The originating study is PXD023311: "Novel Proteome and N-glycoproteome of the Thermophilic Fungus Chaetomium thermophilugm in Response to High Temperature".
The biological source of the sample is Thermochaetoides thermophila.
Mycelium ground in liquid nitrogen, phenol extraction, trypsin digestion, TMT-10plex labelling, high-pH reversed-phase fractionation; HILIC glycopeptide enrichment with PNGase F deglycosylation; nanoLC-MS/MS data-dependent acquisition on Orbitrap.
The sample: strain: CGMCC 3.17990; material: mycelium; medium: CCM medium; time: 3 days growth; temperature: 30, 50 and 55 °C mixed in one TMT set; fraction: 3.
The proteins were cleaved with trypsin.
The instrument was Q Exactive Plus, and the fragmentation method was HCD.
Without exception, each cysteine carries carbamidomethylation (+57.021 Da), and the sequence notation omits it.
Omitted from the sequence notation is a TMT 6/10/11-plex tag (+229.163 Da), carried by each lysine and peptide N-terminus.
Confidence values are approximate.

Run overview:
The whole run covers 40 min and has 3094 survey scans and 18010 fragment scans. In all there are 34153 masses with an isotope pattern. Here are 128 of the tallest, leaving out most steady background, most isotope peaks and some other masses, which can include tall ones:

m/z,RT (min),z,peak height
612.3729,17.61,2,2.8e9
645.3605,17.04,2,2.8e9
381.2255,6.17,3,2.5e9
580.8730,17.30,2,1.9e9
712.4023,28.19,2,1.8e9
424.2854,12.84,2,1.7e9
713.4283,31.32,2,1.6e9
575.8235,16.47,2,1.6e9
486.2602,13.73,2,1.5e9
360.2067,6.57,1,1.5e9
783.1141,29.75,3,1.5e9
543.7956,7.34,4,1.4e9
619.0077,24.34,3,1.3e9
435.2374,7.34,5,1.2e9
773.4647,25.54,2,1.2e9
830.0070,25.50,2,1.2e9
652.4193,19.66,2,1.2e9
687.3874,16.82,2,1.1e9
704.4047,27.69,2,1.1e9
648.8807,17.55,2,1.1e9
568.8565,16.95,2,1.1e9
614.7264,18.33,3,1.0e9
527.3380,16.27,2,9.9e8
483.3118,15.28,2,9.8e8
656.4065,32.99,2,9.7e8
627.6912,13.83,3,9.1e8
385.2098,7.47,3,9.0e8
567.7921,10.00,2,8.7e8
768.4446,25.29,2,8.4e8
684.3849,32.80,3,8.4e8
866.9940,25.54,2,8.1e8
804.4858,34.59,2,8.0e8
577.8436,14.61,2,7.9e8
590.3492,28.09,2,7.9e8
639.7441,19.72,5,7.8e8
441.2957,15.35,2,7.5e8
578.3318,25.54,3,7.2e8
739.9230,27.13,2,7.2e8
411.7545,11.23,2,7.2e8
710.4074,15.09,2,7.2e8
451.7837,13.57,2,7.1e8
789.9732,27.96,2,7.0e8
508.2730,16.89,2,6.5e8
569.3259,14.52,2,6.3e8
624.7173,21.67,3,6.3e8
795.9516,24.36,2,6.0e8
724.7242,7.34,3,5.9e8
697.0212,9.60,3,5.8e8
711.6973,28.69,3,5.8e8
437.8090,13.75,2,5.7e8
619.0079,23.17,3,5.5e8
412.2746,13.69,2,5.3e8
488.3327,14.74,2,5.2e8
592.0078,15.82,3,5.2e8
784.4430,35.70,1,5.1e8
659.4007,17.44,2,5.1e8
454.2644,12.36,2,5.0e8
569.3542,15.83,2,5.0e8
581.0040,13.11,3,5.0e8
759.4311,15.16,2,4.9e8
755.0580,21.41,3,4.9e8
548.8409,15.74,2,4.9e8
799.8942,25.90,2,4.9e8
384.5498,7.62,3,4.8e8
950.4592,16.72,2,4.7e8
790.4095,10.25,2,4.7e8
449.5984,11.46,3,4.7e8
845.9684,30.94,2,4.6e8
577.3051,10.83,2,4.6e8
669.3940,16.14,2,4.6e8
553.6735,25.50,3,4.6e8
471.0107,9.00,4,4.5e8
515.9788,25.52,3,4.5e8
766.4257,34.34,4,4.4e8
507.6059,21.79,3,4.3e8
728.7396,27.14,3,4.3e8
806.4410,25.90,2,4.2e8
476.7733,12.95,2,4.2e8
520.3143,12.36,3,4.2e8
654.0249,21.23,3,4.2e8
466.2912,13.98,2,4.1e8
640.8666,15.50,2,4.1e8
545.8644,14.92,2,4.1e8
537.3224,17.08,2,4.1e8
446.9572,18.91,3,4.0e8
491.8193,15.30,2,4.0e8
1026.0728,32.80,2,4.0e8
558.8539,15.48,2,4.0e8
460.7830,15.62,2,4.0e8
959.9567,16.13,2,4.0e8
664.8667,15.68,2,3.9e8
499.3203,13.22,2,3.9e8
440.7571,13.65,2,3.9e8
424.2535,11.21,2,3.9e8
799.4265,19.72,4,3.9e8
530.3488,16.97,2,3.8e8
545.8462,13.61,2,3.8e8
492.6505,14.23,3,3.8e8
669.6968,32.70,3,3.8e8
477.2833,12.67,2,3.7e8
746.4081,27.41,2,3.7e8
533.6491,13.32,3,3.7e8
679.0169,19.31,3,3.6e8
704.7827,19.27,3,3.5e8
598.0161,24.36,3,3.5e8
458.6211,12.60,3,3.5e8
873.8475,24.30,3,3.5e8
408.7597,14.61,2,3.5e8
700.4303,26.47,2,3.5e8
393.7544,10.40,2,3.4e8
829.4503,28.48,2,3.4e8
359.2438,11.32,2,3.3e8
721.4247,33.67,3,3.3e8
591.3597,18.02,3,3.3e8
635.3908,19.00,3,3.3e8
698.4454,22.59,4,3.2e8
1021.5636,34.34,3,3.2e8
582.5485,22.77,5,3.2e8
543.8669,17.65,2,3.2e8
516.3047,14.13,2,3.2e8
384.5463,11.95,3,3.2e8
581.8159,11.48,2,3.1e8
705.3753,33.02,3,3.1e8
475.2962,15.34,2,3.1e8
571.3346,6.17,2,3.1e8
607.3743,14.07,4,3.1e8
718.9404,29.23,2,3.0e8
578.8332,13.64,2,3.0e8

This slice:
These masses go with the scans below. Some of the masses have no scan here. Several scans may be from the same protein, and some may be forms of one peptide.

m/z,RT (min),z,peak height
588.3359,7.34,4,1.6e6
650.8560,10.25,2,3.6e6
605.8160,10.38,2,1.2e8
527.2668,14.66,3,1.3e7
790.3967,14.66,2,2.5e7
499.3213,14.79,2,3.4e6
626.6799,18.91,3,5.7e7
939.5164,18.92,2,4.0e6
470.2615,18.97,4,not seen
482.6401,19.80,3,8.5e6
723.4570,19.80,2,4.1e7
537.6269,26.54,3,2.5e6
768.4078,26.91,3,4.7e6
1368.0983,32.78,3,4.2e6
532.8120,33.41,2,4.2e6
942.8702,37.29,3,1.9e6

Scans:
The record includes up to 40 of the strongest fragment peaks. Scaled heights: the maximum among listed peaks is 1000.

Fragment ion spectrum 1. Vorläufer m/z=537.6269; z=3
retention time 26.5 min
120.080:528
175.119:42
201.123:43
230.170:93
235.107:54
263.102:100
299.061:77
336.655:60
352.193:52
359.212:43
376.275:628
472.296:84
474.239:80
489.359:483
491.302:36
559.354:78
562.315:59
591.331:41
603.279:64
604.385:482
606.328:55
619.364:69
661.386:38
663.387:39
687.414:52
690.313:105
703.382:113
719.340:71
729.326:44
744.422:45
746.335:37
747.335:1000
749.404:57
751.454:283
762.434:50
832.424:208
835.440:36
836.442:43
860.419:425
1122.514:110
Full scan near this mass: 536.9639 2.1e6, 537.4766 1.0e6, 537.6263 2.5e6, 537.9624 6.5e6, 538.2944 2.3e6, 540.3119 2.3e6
Call: EDESGIFDIK (almost certain)
From: Aspartate-semialdehyde dehydrogenase (CTHT_0014710, G0S1T1, Chaetomium thermophilum)
Annotated peaks:
120.080:528 "immonium F"
175.119:42 "none"
201.123:43 "none"
230.170:93 "tag ion"
235.107:54 "internal FD-CO"
263.102:100 "internal FD"
299.061:77 "none"
336.655:60 "none"
352.193:52 "none"
359.212:43 "b1"
376.275:628 "y1"
472.296:84 "none"
474.239:80 "b2"
489.359:483 "y2"
491.302:36 "none"
559.354:78 "none"
562.315:59 "none"
591.331:41 "none"
603.279:64 "b3"
604.385:482 "y3"
606.328:55 "none"
619.364:69 "none"
661.386:38 "none"
663.387:39 "none"
687.414:52 "none"
690.313:105 "b4"
703.382:113 "none"
719.340:71 "a5"
729.326:44 "b5-H2O"
744.422:45 "none"
746.335:37 "none"
747.335:1000 "b5"
749.404:57 "none"
751.454:283 "y4"
762.434:50 "none"
832.424:208 "a6"
835.440:36 "none"
836.442:43 "none"
860.419:425 "b6"
1122.514:110 "b8"
Probably co-isolated: ELFTDSGAGTLIR (3+, m/z 536.96): 175.119 y1, 472.296 b2, 559.354 y5, 619.364 b3, 687.414 y7, 835.440 b5

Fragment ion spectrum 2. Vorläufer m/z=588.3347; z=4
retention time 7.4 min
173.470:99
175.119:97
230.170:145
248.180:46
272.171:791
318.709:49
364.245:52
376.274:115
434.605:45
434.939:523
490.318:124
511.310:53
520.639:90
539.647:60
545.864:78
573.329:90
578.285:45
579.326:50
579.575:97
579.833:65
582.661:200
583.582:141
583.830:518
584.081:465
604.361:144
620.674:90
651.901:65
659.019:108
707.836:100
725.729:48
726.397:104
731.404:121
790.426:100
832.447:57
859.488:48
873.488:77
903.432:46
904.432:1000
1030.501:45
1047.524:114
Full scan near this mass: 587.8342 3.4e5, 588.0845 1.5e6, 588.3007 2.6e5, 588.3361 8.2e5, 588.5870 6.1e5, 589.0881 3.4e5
Call: RLHPKPDQEGENNK isolated at M+1 (almost certain)
From: t-SNARE coiled-coil homology domain-containing protein (CTHT_0011500, G0S0W7, Chaetomium thermophilum)
Annotated peaks:
173.470:99 "none"
175.119:97 "none"
230.170:145 "tag ion"
248.180:46 "none"
272.171:791 "none"
318.709:49 "b3²⁺"
364.245:52 "b5³⁺"
376.274:115 "y1"
434.605:45 "none"
434.939:523 "b7³⁺"
490.318:124 "y2"
511.310:53 "none"
520.639:90 "b9³⁺"
539.647:60 "b10³⁺"
545.864:78 "b5²⁺"
573.329:90 "none"
578.285:45 "none"
579.326:50 "none"
579.575:97 "none"
579.833:65 "none"
582.661:200 "b11³⁺"
583.582:141 "precursor-H2O⁴⁺"
583.830:518 "precursor-NH3⁴⁺"
584.081:465 "precursor-NH3⁴⁺ iso1"
604.361:144 "y3"
620.674:90 "b12³⁺"
651.901:65 "b7²⁺"
659.019:108 "none"
707.836:100 "none"
725.729:48 "none"
726.397:104 "none"
731.404:121 "none"
790.426:100 "y5"
832.447:57 "none"
859.488:48 "none"
873.488:77 "b11²⁺"
903.432:46 "none"
904.432:1000 "none"
1030.501:45 "y7-NH3"
1047.524:114 "y7"

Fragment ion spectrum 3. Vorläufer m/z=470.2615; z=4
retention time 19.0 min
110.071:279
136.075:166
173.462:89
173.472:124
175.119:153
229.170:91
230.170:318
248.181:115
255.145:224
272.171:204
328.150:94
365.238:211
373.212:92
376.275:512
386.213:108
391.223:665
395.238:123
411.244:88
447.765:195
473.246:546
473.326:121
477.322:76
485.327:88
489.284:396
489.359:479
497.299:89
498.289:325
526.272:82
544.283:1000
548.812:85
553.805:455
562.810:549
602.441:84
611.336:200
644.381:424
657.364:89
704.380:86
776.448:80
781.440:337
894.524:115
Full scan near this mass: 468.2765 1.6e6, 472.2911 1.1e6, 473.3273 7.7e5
Call: ATLEHITEPLASNPR (almost certain)
From: Carboxylic ester hydrolase (CTHT_0019650, G0S349, Chaetomium thermophilum)
Annotated peaks:
110.071:279 "immonium H"
136.075:166 "none"
173.462:89 "none"
173.472:124 "none"
175.119:153 "y1"
229.170:91 "none"
230.170:318 "tag ion"
248.181:115 "none"
255.145:224 "y2-NH3"
272.171:204 "y2"
328.150:94 "internal TEP"
365.238:211 "none"
373.212:92 "none"
376.275:512 "none"
386.213:108 "y3"
391.223:665 "b5²⁺"
395.238:123 "none"
411.244:88 "none"
447.765:195 "b6²⁺"
473.246:546 "y4"
473.326:121 "none"
477.322:76 "none"
485.327:88 "none"
489.284:396 "b7-H2O²⁺"
489.359:479 "none"
497.299:89 "none"
498.289:325 "b7²⁺"
526.272:82 "y5-H2O"
544.283:1000 "y5"
548.812:85 "none"
553.805:455 "b8-H2O²⁺"
562.810:549 "b8²⁺"
602.441:84 "none"
611.336:200 "b9²⁺"
644.381:424 "b4"
657.364:89 "y6"
704.380:86 "none"
776.448:80 "none"
781.440:337 "b5"
894.524:115 "b6"

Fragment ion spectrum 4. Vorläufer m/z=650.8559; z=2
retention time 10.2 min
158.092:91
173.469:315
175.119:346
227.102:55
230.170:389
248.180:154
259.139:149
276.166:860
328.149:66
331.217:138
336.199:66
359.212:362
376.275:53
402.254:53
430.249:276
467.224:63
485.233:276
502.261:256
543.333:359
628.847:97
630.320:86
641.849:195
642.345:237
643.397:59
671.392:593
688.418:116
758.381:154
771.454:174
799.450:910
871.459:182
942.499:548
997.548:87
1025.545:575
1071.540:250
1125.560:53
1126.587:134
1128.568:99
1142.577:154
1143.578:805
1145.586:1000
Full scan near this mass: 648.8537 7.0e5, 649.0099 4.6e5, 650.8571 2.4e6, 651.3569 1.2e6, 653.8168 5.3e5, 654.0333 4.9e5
Call: EALQQPETR (almost certain)
From: Probable vacuolar protein sorting-associated protein 16 homolog (CTHT_0026760, G0S6M7, Chaetomium thermophilum)
Annotated peaks:
158.092:91 "y1-NH3"
173.469:315 "none"
175.119:346 "y1"
227.102:55 "internal PE"
230.170:389 "tag ion"
248.180:154 "none"
259.139:149 "y2-NH3"
276.166:860 "y2"
328.149:66 "internal PET"
331.217:138 "a1"
336.199:66 "none"
359.212:362 "b1"
376.275:53 "none"
402.254:53 "a2"
430.249:276 "b2"
467.224:63 "none"
485.233:276 "y4-NH3"
502.261:256 "y4"
543.333:359 "b3"
628.847:97 "none"
630.320:86 "y5"
641.849:195 "precursor-H2O²⁺"
642.345:237 "precursor-NH3²⁺"
643.397:59 "a4"
671.392:593 "b4"
688.418:116 "none"
758.381:154 "y6"
771.454:174 "a5"
799.450:910 "b5"
871.459:182 "y7"
942.499:548 "y8"
997.548:87 "a7"
1025.545:575 "b7"
1071.540:250 "none"
1125.560:53 "none"
1126.587:134 "b8"
1128.568:99 "none"
1142.577:154 "none"
1143.578:805 "none"
1145.586:1000 "none"

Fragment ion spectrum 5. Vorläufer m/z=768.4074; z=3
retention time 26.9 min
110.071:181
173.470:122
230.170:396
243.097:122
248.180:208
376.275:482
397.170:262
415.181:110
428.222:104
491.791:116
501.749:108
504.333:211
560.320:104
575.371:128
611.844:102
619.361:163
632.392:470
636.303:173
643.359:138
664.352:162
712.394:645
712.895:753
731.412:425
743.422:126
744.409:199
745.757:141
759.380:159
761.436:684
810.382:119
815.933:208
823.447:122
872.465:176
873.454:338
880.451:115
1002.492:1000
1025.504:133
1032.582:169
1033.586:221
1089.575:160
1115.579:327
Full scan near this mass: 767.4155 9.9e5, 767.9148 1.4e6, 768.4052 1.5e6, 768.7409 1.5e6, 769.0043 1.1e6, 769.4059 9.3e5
Call: IDANTEEIVDNVEGAQK (almost certain)
From: t-SNARE coiled-coil homology domain-containing protein (CTHT_0011500, G0S0W7, Chaetomium thermophilum)
Annotated peaks:
110.071:181 "none"
173.470:122 "none"
230.170:396 "tag ion"
243.097:122 "none"
248.180:208 "none"
376.275:482 "y1"
397.170:262 "none"
415.181:110 "none"
428.222:104 "none"
491.791:116 "none"
501.749:108 "none"
504.333:211 "y2"
560.320:104 "none"
575.371:128 "y3"
611.844:102 "none"
619.361:163 "none"
632.392:470 "y4"
636.303:173 "none"
643.359:138 "b4"
664.352:162 "none"
712.394:645 "none"
712.895:753 "none"
731.412:425 "none"
743.422:126 "y5-H2O"
744.409:199 "b5"
745.757:141 "none"
759.380:159 "none"
761.436:684 "y5"
810.382:119 "none"
815.933:208 "none"
823.447:122 "none"
872.465:176 "none"
873.454:338 "b6"
880.451:115 "none"
1002.492:1000 "b7"
1025.504:133 "none"
1032.582:169 "none"
1033.586:221 "none"
1089.575:160 "y8"
1115.579:327 "b8"

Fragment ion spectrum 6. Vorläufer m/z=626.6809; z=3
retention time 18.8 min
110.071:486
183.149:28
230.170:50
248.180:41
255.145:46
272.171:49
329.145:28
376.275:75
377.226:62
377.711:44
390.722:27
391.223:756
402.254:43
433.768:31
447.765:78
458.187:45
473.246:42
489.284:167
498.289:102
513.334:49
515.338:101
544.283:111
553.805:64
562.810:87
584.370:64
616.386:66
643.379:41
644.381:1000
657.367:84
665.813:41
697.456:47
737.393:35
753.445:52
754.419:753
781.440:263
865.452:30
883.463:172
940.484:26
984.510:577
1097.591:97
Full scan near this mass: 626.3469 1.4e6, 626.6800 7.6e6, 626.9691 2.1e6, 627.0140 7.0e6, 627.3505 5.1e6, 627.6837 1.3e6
The same neutral mass as scan 3, at another charge and at about the same time. The peaks in common include scan 3's b5²⁺, b6²⁺, b7²⁺, b8²⁺, y2, y4, y5 and y6.
Call: ATLEHITEPLASNPR (almost certain)
From: Carboxylic ester hydrolase (CTHT_0019650, G0S349, Chaetomium thermophilum)
Annotated peaks:
110.071:486 "immonium H"
183.149:28 "none"
230.170:50 "tag ion"
248.180:41 "none"
255.145:46 "y2-NH3"
272.171:49 "y2"
329.145:28 "none"
376.275:75 "none"
377.226:62 "none"
377.711:44 "y7²⁺"
390.722:27 "none"
391.223:756 "b5²⁺"
402.254:43 "b2"
433.768:31 "none"
447.765:78 "b6²⁺"
458.187:45 "none"
473.246:42 "y4"
489.284:167 "b7-H2O²⁺"
498.289:102 "b7²⁺"
513.334:49 "none"
515.338:101 "b3"
544.283:111 "y5"
553.805:64 "b8-H2O²⁺"
562.810:87 "b8²⁺"
584.370:64 "none"
616.386:66 "a4"
643.379:41 "none"
644.381:1000 "b4"
657.367:84 "y6"
665.813:41 "none"
697.456:47 "none"
737.393:35 "y7-NH3"
753.445:52 "a5"
754.419:753 "y7"
781.440:263 "b5"
865.452:30 "y8-H2O"
883.463:172 "y8"
940.484:26 "none"
984.510:577 "y9"
1097.591:97 "y10"

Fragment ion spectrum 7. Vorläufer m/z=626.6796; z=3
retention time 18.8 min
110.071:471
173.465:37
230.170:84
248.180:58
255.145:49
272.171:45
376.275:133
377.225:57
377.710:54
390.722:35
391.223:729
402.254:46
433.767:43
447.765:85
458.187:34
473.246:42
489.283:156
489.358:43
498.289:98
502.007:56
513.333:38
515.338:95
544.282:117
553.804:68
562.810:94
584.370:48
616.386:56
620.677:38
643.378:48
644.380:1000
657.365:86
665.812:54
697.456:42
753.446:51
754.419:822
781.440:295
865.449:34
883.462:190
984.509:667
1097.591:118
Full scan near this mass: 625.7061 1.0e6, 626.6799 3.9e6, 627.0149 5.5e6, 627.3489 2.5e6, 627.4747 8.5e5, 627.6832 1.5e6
Same neutral mass as scan 3, in a different charge state and at about the same time. Shared peaks include that scan's b5²⁺, b6²⁺, b7²⁺, b8²⁺, y2, y4, y5 and y6.
Call: ATLEHITEPLASNPR (almost certain)
From: Carboxylic ester hydrolase (CTHT_0019650, G0S349, Chaetomium thermophilum)
Annotated peaks:
110.071:471 "immonium H"
173.465:37 "none"
230.170:84 "tag ion"
248.180:58 "none"
255.145:49 "y2-NH3"
272.171:45 "y2"
376.275:133 "none"
377.225:57 "none"
377.710:54 "y7²⁺"
390.722:35 "none"
391.223:729 "b5²⁺"
402.254:46 "b2"
433.767:43 "none"
447.765:85 "b6²⁺"
458.187:34 "none"
473.246:42 "y4"
489.283:156 "b7-H2O²⁺"
489.358:43 "none"
498.289:98 "b7²⁺"
502.007:56 "none"
513.333:38 "none"
515.338:95 "b3"
544.282:117 "y5"
553.804:68 "b8-H2O²⁺"
562.810:94 "b8²⁺"
584.370:48 "none"
616.386:56 "a4"
620.677:38 "precursor-H2O³⁺"
643.378:48 "none"
644.380:1000 "b4"
657.365:86 "y6"
665.812:54 "none"
697.456:42 "none"
753.446:51 "a5"
754.419:822 "y7"
781.440:295 "b5"
865.449:34 "y8-H2O"
883.462:190 "y8"
984.509:667 "y9"
1097.591:118 "y10"

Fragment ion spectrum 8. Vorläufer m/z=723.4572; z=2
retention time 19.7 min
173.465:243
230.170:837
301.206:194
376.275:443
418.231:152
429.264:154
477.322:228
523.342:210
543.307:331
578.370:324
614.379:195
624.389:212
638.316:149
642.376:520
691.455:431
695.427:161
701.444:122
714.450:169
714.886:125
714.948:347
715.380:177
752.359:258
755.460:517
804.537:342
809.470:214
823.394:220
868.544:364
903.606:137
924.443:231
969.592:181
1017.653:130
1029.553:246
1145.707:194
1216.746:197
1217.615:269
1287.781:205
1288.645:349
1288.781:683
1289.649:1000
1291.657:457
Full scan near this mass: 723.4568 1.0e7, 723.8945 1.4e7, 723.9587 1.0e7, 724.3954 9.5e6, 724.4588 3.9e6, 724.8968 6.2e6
Call: AGANVILTTK (almost certain)
From: T-complex protein 1 subunit alpha (CTHT_0036130, G0S7A2, Chaetomium thermophilum)
Annotated peaks:
173.465:243 "none"
230.170:837 "tag ion"
301.206:194 "b1"
376.275:443 "y1"
418.231:152 "none"
429.264:154 "b3"
477.322:228 "y2"
523.342:210 "none"
543.307:331 "b4"
578.370:324 "y3"
614.379:195 "a5"
624.389:212 "none"
638.316:149 "none"
642.376:520 "b5"
691.455:431 "y4"
695.427:161 "none"
701.444:122 "none"
714.450:169 "precursor-H2O²⁺"
714.886:125 "none"
714.948:347 "precursor-NH3²⁺"
715.380:177 "none"
752.359:258 "none"
755.460:517 "b6"
804.537:342 "y5"
809.470:214 "none"
823.394:220 "none"
868.544:364 "b7"
903.606:137 "y6"
924.443:231 "none"
969.592:181 "b8"
1017.653:130 "y7"
1029.553:246 "none"
1145.707:194 "y9"
1216.746:197 "none"
1217.615:269 "none"
1287.781:205 "none"
1288.645:349 "none"
1288.781:683 "none"
1289.649:1000 "none"
1291.657:457 "none"
Probably co-isolated: GMGYNATFK (2+, m/z 723.89): 418.231 b2, 523.342 y2, 624.389 y3, 638.316 b4, 695.427 y4, 752.359 b5, 809.470 y5, 823.394 b6, 924.443 b7, 1029.553 y7

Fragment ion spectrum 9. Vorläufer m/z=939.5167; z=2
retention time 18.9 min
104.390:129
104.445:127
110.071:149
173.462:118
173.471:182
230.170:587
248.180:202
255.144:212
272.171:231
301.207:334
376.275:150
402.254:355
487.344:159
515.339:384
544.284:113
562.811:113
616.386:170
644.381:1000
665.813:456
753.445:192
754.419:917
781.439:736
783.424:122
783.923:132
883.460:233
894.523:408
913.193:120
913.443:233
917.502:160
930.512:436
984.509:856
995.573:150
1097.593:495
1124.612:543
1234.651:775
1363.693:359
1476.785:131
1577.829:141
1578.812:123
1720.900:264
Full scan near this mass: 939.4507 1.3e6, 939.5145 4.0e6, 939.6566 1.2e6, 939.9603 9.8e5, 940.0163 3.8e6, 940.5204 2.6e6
Same neutral mass as scan 7, at another charge and at about the same time. Shared peaks include that scan's b5, b8²⁺, y2, y5, y7, y8, y9 and y10.
Call: ATLEHITEPLASNPR (almost certain)
From: Carboxylic ester hydrolase (CTHT_0019650, G0S349, Chaetomium thermophilum)
Annotated peaks:
104.390:129 "none"
104.445:127 "none"
110.071:149 "immonium H"
173.462:118 "none"
173.471:182 "none"
230.170:587 "tag ion"
248.180:202 "none"
255.144:212 "y2-NH3"
272.171:231 "y2"
301.207:334 "b1"
376.275:150 "none"
402.254:355 "b2"
487.344:159 "a3"
515.339:384 "b3"
544.284:113 "y5"
562.811:113 "b8²⁺"
616.386:170 "a4"
644.381:1000 "b4"
665.813:456 "none"
753.445:192 "a5"
754.419:917 "y7"
781.439:736 "b5"
783.424:122 "none"
783.923:132 "none"
883.460:233 "y8"
894.523:408 "b6"
913.193:120 "none"
913.443:233 "none"
917.502:160 "none"
930.512:436 "precursor-H2O²⁺"
984.509:856 "y9"
995.573:150 "b7"
1097.593:495 "y10"
1124.612:543 "b8"
1234.651:775 "y11"
1363.693:359 "y12"
1476.785:131 "y13"
1577.829:141 "y14"
1578.812:123 "none"
1720.900:264 "none"

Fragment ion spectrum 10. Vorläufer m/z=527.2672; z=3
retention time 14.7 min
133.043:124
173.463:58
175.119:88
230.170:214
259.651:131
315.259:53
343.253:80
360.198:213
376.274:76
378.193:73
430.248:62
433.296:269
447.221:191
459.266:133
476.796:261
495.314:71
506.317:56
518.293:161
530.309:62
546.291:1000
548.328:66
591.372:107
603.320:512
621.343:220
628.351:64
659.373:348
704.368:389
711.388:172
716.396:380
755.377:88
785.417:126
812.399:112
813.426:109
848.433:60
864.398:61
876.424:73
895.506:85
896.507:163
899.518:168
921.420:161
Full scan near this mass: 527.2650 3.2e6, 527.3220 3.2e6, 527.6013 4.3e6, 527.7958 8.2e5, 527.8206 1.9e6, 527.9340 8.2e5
Call: CGVLGCTGSVGQR (almost certain)
From: Aspartate-semialdehyde dehydrogenase (CTHT_0014710, G0S1T1, Chaetomium thermophilum)
Annotated peaks:
133.043:124 "immonium C(cam)"
173.463:58 "none"
175.119:88 "y1"
230.170:214 "tag ion"
259.651:131 "none"
315.259:53 "none"
343.253:80 "none"
360.198:213 "y3"
376.274:76 "none"
378.193:73 "none"
430.248:62 "none"
433.296:269 "none"
447.221:191 "b2"
459.266:133 "y4"
476.796:261 "none"
495.314:71 "none"
506.317:56 "none"
518.293:161 "a3"
530.309:62 "none"
546.291:1000 "b3"
548.328:66 "none"
591.372:107 "none"
603.320:512 "y6"
621.343:220 "none"
628.351:64 "none"
659.373:348 "b4"
704.368:389 "y7"
711.388:172 "none"
716.396:380 "b5"
755.377:88 "none"
785.417:126 "none"
812.399:112 "none"
813.426:109 "none"
848.433:60 "a6"
864.398:61 "y8"
876.424:73 "b6"
895.506:85 "none"
896.507:163 "none"
899.518:168 "none"
921.420:161 "y9"

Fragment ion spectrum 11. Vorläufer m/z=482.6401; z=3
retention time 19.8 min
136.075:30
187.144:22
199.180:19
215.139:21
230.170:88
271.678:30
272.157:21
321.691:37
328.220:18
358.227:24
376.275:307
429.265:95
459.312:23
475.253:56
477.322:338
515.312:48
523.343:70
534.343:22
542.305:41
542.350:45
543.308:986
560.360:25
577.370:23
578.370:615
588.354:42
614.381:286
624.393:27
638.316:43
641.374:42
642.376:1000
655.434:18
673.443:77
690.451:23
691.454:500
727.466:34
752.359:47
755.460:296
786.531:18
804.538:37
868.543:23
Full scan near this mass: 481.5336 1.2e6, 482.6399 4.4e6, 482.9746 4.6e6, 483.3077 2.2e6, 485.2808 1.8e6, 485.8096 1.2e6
Same neutral mass as scan 8, in a different charge state and at about the same time. Shared peaks include scan 8's b5, b6, b7, y1, y2, y3, y4 and y5.
Call: AGANVILTTK (almost certain)
From: T-complex protein 1 subunit alpha (CTHT_0036130, G0S7A2, Chaetomium thermophilum)
Annotated peaks:
136.075:30 "none"
187.144:22 "internal LT-CO"
199.180:19 "none"
215.139:21 "internal LT"
230.170:88 "tag ion"
271.678:30 "none"
272.157:21 "none"
321.691:37 "none"
328.220:18 "internal ILT"
358.227:24 "b2"
376.275:307 "y1"
429.265:95 "b3"
459.312:23 "y2-H2O"
475.253:56 "none"
477.322:338 "y2"
515.312:48 "a4"
523.343:70 "none"
534.343:22 "none"
542.305:41 "none"
542.350:45 "none"
543.308:986 "b4"
560.360:25 "y3-H2O"
577.370:23 "none"
578.370:615 "y3"
588.354:42 "none"
614.381:286 "a5"
624.393:27 "none"
638.316:43 "none"
641.374:42 "none"
642.376:1000 "b5"
655.434:18 "none"
673.443:77 "y4-H2O"
690.451:23 "none"
691.454:500 "y4"
727.466:34 "a6"
752.359:47 "none"
755.460:296 "b6"
786.531:18 "y5-H2O"
804.538:37 "y5"
868.543:23 "b7"

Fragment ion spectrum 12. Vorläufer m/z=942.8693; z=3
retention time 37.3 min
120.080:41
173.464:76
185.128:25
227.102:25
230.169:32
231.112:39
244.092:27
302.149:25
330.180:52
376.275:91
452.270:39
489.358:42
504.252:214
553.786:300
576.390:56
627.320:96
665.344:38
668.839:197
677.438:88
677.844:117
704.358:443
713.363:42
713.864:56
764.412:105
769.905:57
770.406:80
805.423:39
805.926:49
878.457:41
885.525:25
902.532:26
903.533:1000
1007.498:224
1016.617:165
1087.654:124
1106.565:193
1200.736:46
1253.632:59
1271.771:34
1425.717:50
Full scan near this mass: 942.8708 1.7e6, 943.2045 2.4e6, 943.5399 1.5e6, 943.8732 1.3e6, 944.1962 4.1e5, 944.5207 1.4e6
Call: IAKATGATLLATFSDLNGDEK isolated at M+3 (less likely)
From: T-complex protein 1 subunit alpha (CTHT_0036130, G0S7A2, Chaetomium thermophilum), if the peptide is right
Annotated peaks:
120.080:41 "immonium F"
173.464:76 "none"
185.128:25 "none"
227.102:25 "none"
230.169:32 "none"
231.112:39 "none"
244.092:27 "none"
302.149:25 "none"
330.180:52 "none"
376.275:91 "y1"
452.270:39 "none"
489.358:42 "none"
504.252:214 "none"
553.786:300 "y8²⁺"
576.390:56 "none"
627.320:96 "y9²⁺"
665.344:38 "none"
668.839:197 "y10-H2O²⁺"
677.438:88 "none"
677.844:117 "y10²⁺"
704.358:443 "y11-H2O²⁺"
713.363:42 "y11²⁺"
713.864:56 "y11²⁺ iso1"
764.412:105 "none"
769.905:57 "y12²⁺"
770.406:80 "y12²⁺ iso1"
805.423:39 "none"
805.926:49 "none"
878.457:41 "none"
885.525:25 "none"
902.532:26 "none"
903.533:1000 "none"
1007.498:224 "none"
1016.617:165 "none"
1087.654:124 "none"
1106.565:193 "y8"
1200.736:46 "none"
1253.632:59 "y9"
1271.771:34 "none"
1425.717:50 "y11"

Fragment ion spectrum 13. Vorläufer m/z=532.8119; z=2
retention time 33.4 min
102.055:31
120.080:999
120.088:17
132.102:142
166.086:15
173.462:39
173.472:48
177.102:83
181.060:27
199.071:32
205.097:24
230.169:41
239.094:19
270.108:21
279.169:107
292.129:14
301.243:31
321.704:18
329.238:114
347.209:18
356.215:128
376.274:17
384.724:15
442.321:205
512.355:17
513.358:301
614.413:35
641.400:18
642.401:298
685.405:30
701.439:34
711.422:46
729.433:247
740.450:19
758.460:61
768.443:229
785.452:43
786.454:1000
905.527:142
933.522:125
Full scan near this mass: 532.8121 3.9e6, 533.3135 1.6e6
Call: VLAESGFL (almost certain)
From: Class E vacuolar protein-sorting machinery protein HSE1 (CTHT_0022990, G0S4I9, Chaetomium thermophilum)
Annotated peaks:
102.055:31 "immonium E"
120.080:999 "immonium F"
120.088:17 "none"
132.102:142 "y1"
166.086:15 "none"
173.462:39 "none"
173.472:48 "none"
177.102:83 "internal GF-CO"
181.060:27 "none"
199.071:32 "none"
205.097:24 "internal GF"
230.169:41 "tag ion"
239.094:19 "none"
270.108:21 "none"
279.169:107 "y2"
292.129:14 "internal SGF"
301.243:31 "a1"
321.704:18 "none"
329.238:114 "b1"
347.209:18 "none"
356.215:128 "none"
376.274:17 "none"
384.724:15 "none"
442.321:205 "b2"
512.355:17 "none"
513.358:301 "b3"
614.413:35 "none"
641.400:18 "none"
642.401:298 "b4"
685.405:30 "none"
701.439:34 "a5"
711.422:46 "b5-H2O"
729.433:247 "b5"
740.450:19 "none"
758.460:61 "a6"
768.443:229 "b6-H2O"
785.452:43 "none"
786.454:1000 "b6"
905.527:142 "a7"
933.522:125 "b7"

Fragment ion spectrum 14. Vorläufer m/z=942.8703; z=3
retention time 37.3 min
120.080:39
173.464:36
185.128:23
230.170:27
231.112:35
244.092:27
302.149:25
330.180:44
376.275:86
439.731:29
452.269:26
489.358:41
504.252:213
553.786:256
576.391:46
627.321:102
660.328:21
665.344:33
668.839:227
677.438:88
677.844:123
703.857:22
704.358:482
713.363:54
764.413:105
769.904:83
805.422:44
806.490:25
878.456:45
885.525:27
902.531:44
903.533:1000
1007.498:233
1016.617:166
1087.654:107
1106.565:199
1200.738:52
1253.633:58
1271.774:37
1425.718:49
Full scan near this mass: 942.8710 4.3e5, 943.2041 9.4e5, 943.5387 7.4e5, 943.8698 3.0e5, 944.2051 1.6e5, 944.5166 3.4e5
Call: IAKATGATLLATFSDLNGDEK isolated at M+3 (about even)
From: T-complex protein 1 subunit alpha (CTHT_0036130, G0S7A2, Chaetomium thermophilum), if the peptide is right
Annotated peaks:
120.080:39 "immonium F"
173.464:36 "none"
185.128:23 "none"
230.170:27 "none"
231.112:35 "none"
244.092:27 "none"
302.149:25 "none"
330.180:44 "none"
376.275:86 "none"
439.731:29 "none"
452.269:26 "none"
489.358:41 "none"
504.252:213 "none"
553.786:256 "y8²⁺"
576.391:46 "none"
627.321:102 "y9²⁺"
660.328:21 "none"
665.344:33 "none"
668.839:227 "y10-H2O²⁺"
677.438:88 "none"
677.844:123 "y10²⁺"
703.857:22 "none"
704.358:482 "y11-H2O²⁺"
713.363:54 "y11²⁺"
764.413:105 "none"
769.904:83 "y12²⁺"
805.422:44 "none"
806.490:25 "none"
878.456:45 "none"
885.525:27 "none"
902.531:44 "none"
903.533:1000 "none"
1007.498:233 "none"
1016.617:166 "none"
1087.654:107 "none"
1106.565:199 "y8"
1200.738:52 "none"
1253.633:58 "y9"
1271.774:37 "none"
1425.718:49 "y11"

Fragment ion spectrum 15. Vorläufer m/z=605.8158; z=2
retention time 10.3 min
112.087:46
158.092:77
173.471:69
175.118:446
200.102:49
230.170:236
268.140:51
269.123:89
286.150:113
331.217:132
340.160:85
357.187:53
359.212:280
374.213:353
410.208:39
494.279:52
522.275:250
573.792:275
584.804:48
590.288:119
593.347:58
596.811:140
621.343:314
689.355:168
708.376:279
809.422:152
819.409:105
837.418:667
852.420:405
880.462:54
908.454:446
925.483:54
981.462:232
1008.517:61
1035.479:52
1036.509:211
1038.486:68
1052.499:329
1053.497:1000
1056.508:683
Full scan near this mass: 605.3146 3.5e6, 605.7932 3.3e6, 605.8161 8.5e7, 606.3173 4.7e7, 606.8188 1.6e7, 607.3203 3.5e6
Call: EYVSEAQR (almost certain)
From: Aspartate-semialdehyde dehydrogenase (CTHT_0014710, G0S1T1, Chaetomium thermophilum)
Annotated peaks:
112.087:46 "immonium R-NH3"
158.092:77 "y1-NH3"
173.471:69 "none"
175.118:446 "y1"
200.102:49 "internal AQ"
230.170:236 "tag ion"
268.140:51 "none"
269.123:89 "none"
286.150:113 "y2-NH3"
331.217:132 "a1"
340.160:85 "none"
357.187:53 "y3-NH3"
359.212:280 "b1"
374.213:353 "y3"
410.208:39 "none"
494.279:52 "a2"
522.275:250 "b2"
573.792:275 "none"
584.804:48 "none"
590.288:119 "y5"
593.347:58 "a3"
596.811:140 "precursor-H2O²⁺"
621.343:314 "b3"
689.355:168 "y6"
708.376:279 "b4"
809.422:152 "a5"
819.409:105 "b5-H2O"
837.418:667 "b5"
852.420:405 "y7"
880.462:54 "a6"
908.454:446 "b6"
925.483:54 "none"
981.462:232 "none"
1008.517:61 "a7"
1035.479:52 "none"
1036.509:211 "b7"
1038.486:68 "none"
1052.499:329 "none"
1053.497:1000 "none"
1056.508:683 "none"

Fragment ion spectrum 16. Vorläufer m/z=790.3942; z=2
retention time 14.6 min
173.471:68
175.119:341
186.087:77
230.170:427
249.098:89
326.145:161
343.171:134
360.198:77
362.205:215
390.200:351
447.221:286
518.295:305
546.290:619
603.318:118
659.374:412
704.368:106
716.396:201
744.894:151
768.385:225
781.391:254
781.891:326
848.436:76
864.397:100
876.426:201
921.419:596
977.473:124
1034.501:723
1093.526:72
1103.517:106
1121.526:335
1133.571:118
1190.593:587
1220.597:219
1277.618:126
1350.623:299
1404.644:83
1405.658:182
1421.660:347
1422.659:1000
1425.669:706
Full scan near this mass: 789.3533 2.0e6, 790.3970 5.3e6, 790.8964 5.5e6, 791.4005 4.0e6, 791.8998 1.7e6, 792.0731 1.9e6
Same neutral mass as scan 10, at another charge and at about the same time. Recurring here: scan 10's b5, b6, y1, y3, y6, y7, y8 and y9.
Call: CGVLGCTGSVGQR (almost certain)
From: Aspartate-semialdehyde dehydrogenase (CTHT_0014710, G0S1T1, Chaetomium thermophilum)
Annotated peaks:
173.471:68 "none"
175.119:341 "y1"
186.087:77 "internal GQ"
230.170:427 "tag ion"
249.098:89 "none"
326.145:161 "none"
343.171:134 "y3-NH3"
360.198:77 "y3"
362.205:215 "a1"
390.200:351 "b1"
447.221:286 "b2"
518.295:305 "a3"
546.290:619 "b3"
603.318:118 "y6"
659.374:412 "b4"
704.368:106 "y7"
716.396:201 "b5"
744.894:151 "none"
768.385:225 "none"
781.391:254 "precursor-H2O²⁺"
781.891:326 "precursor-NH3²⁺"
848.436:76 "a6"
864.397:100 "y8"
876.426:201 "b6"
921.419:596 "y9"
977.473:124 "b7"
1034.501:723 "b8"
1093.526:72 "a9"
1103.517:106 "b9-H2O"
1121.526:335 "b9"
1133.571:118 "y11"
1190.593:587 "y12"
1220.597:219 "b10"
1277.618:126 "b11"
1350.623:299 "none"
1404.644:83 "none"
1405.658:182 "none"
1421.660:347 "none"
1422.659:1000 "none"
1425.669:706 "none"

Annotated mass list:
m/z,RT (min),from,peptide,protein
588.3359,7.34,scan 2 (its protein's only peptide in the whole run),RLHPKPDQEGENNK isolated at M+1,t-SNARE coiled-coil homology domain-containing protein (G0S0W7) (rests on one peptide)
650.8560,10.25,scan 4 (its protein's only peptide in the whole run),EALQQPETR,Probable vacuolar protein sorting-associated protein 16 homolog (G0S6M7) (rests on one peptide)
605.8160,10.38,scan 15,EYVSEAQR,Aspartate-semialdehyde dehydrogenase (G0S1T1)
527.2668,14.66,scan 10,CGVLGCTGSVGQR,Aspartate-semialdehyde dehydrogenase (G0S1T1)
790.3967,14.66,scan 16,CGVLGCTGSVGQR,Aspartate-semialdehyde dehydrogenase (G0S1T1)
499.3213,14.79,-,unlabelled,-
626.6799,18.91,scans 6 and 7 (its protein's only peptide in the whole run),ATLEHITEPLASNPR,Carboxylic ester hydrolase (G0S349) (rests on one peptide)
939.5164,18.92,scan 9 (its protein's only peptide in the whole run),ATLEHITEPLASNPR,Carboxylic ester hydrolase (G0S349) (rests on one peptide)
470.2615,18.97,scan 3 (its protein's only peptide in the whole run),ATLEHITEPLASNPR,Carboxylic ester hydrolase (G0S349) (rests on one peptide)
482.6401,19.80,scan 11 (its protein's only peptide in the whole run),AGANVILTTK,T-complex protein 1 subunit alpha (G0S7A2) (rests on one peptide)
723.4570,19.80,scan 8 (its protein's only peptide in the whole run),AGANVILTTK,T-complex protein 1 subunit alpha (G0S7A2) (rests on one peptide)
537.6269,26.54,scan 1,EDESGIFDIK,Aspartate-semialdehyde dehydrogenase (G0S1T1)
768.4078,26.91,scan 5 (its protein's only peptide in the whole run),IDANTEEIVDNVEGAQK,t-SNARE coiled-coil homology domain-containing protein (G0S0W7) (rests on one peptide)
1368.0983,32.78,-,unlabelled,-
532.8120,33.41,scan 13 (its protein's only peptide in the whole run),VLAESGFL,Class E vacuolar protein-sorting machinery protein HSE1 (G0S4I9) (rests on one peptide)
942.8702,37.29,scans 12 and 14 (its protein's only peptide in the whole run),IAKATGATLLATFSDLNGDEK isolated at M+3 (only a guess),"T-complex protein 1 subunit alpha (G0S7A2), if the peptide is right (rests on one peptide)"

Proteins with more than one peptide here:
- Scans 1, 10, 15 and 16: 3 peptides of Aspartate-semialdehyde dehydrogenase (CTHT_0014710, G0S1T1, Chaetomium thermophilum). These scans cover residues 9-21, 276-283 and 324-333 of its 362 residues.
- Scans 2 and 5: 2 peptides of t-SNARE coiled-coil homology domain-containing protein (CTHT_0011500, G0S0W7, Chaetomium thermophilum). These scans cover residues 114-127 and 261-277 of its 312 residues.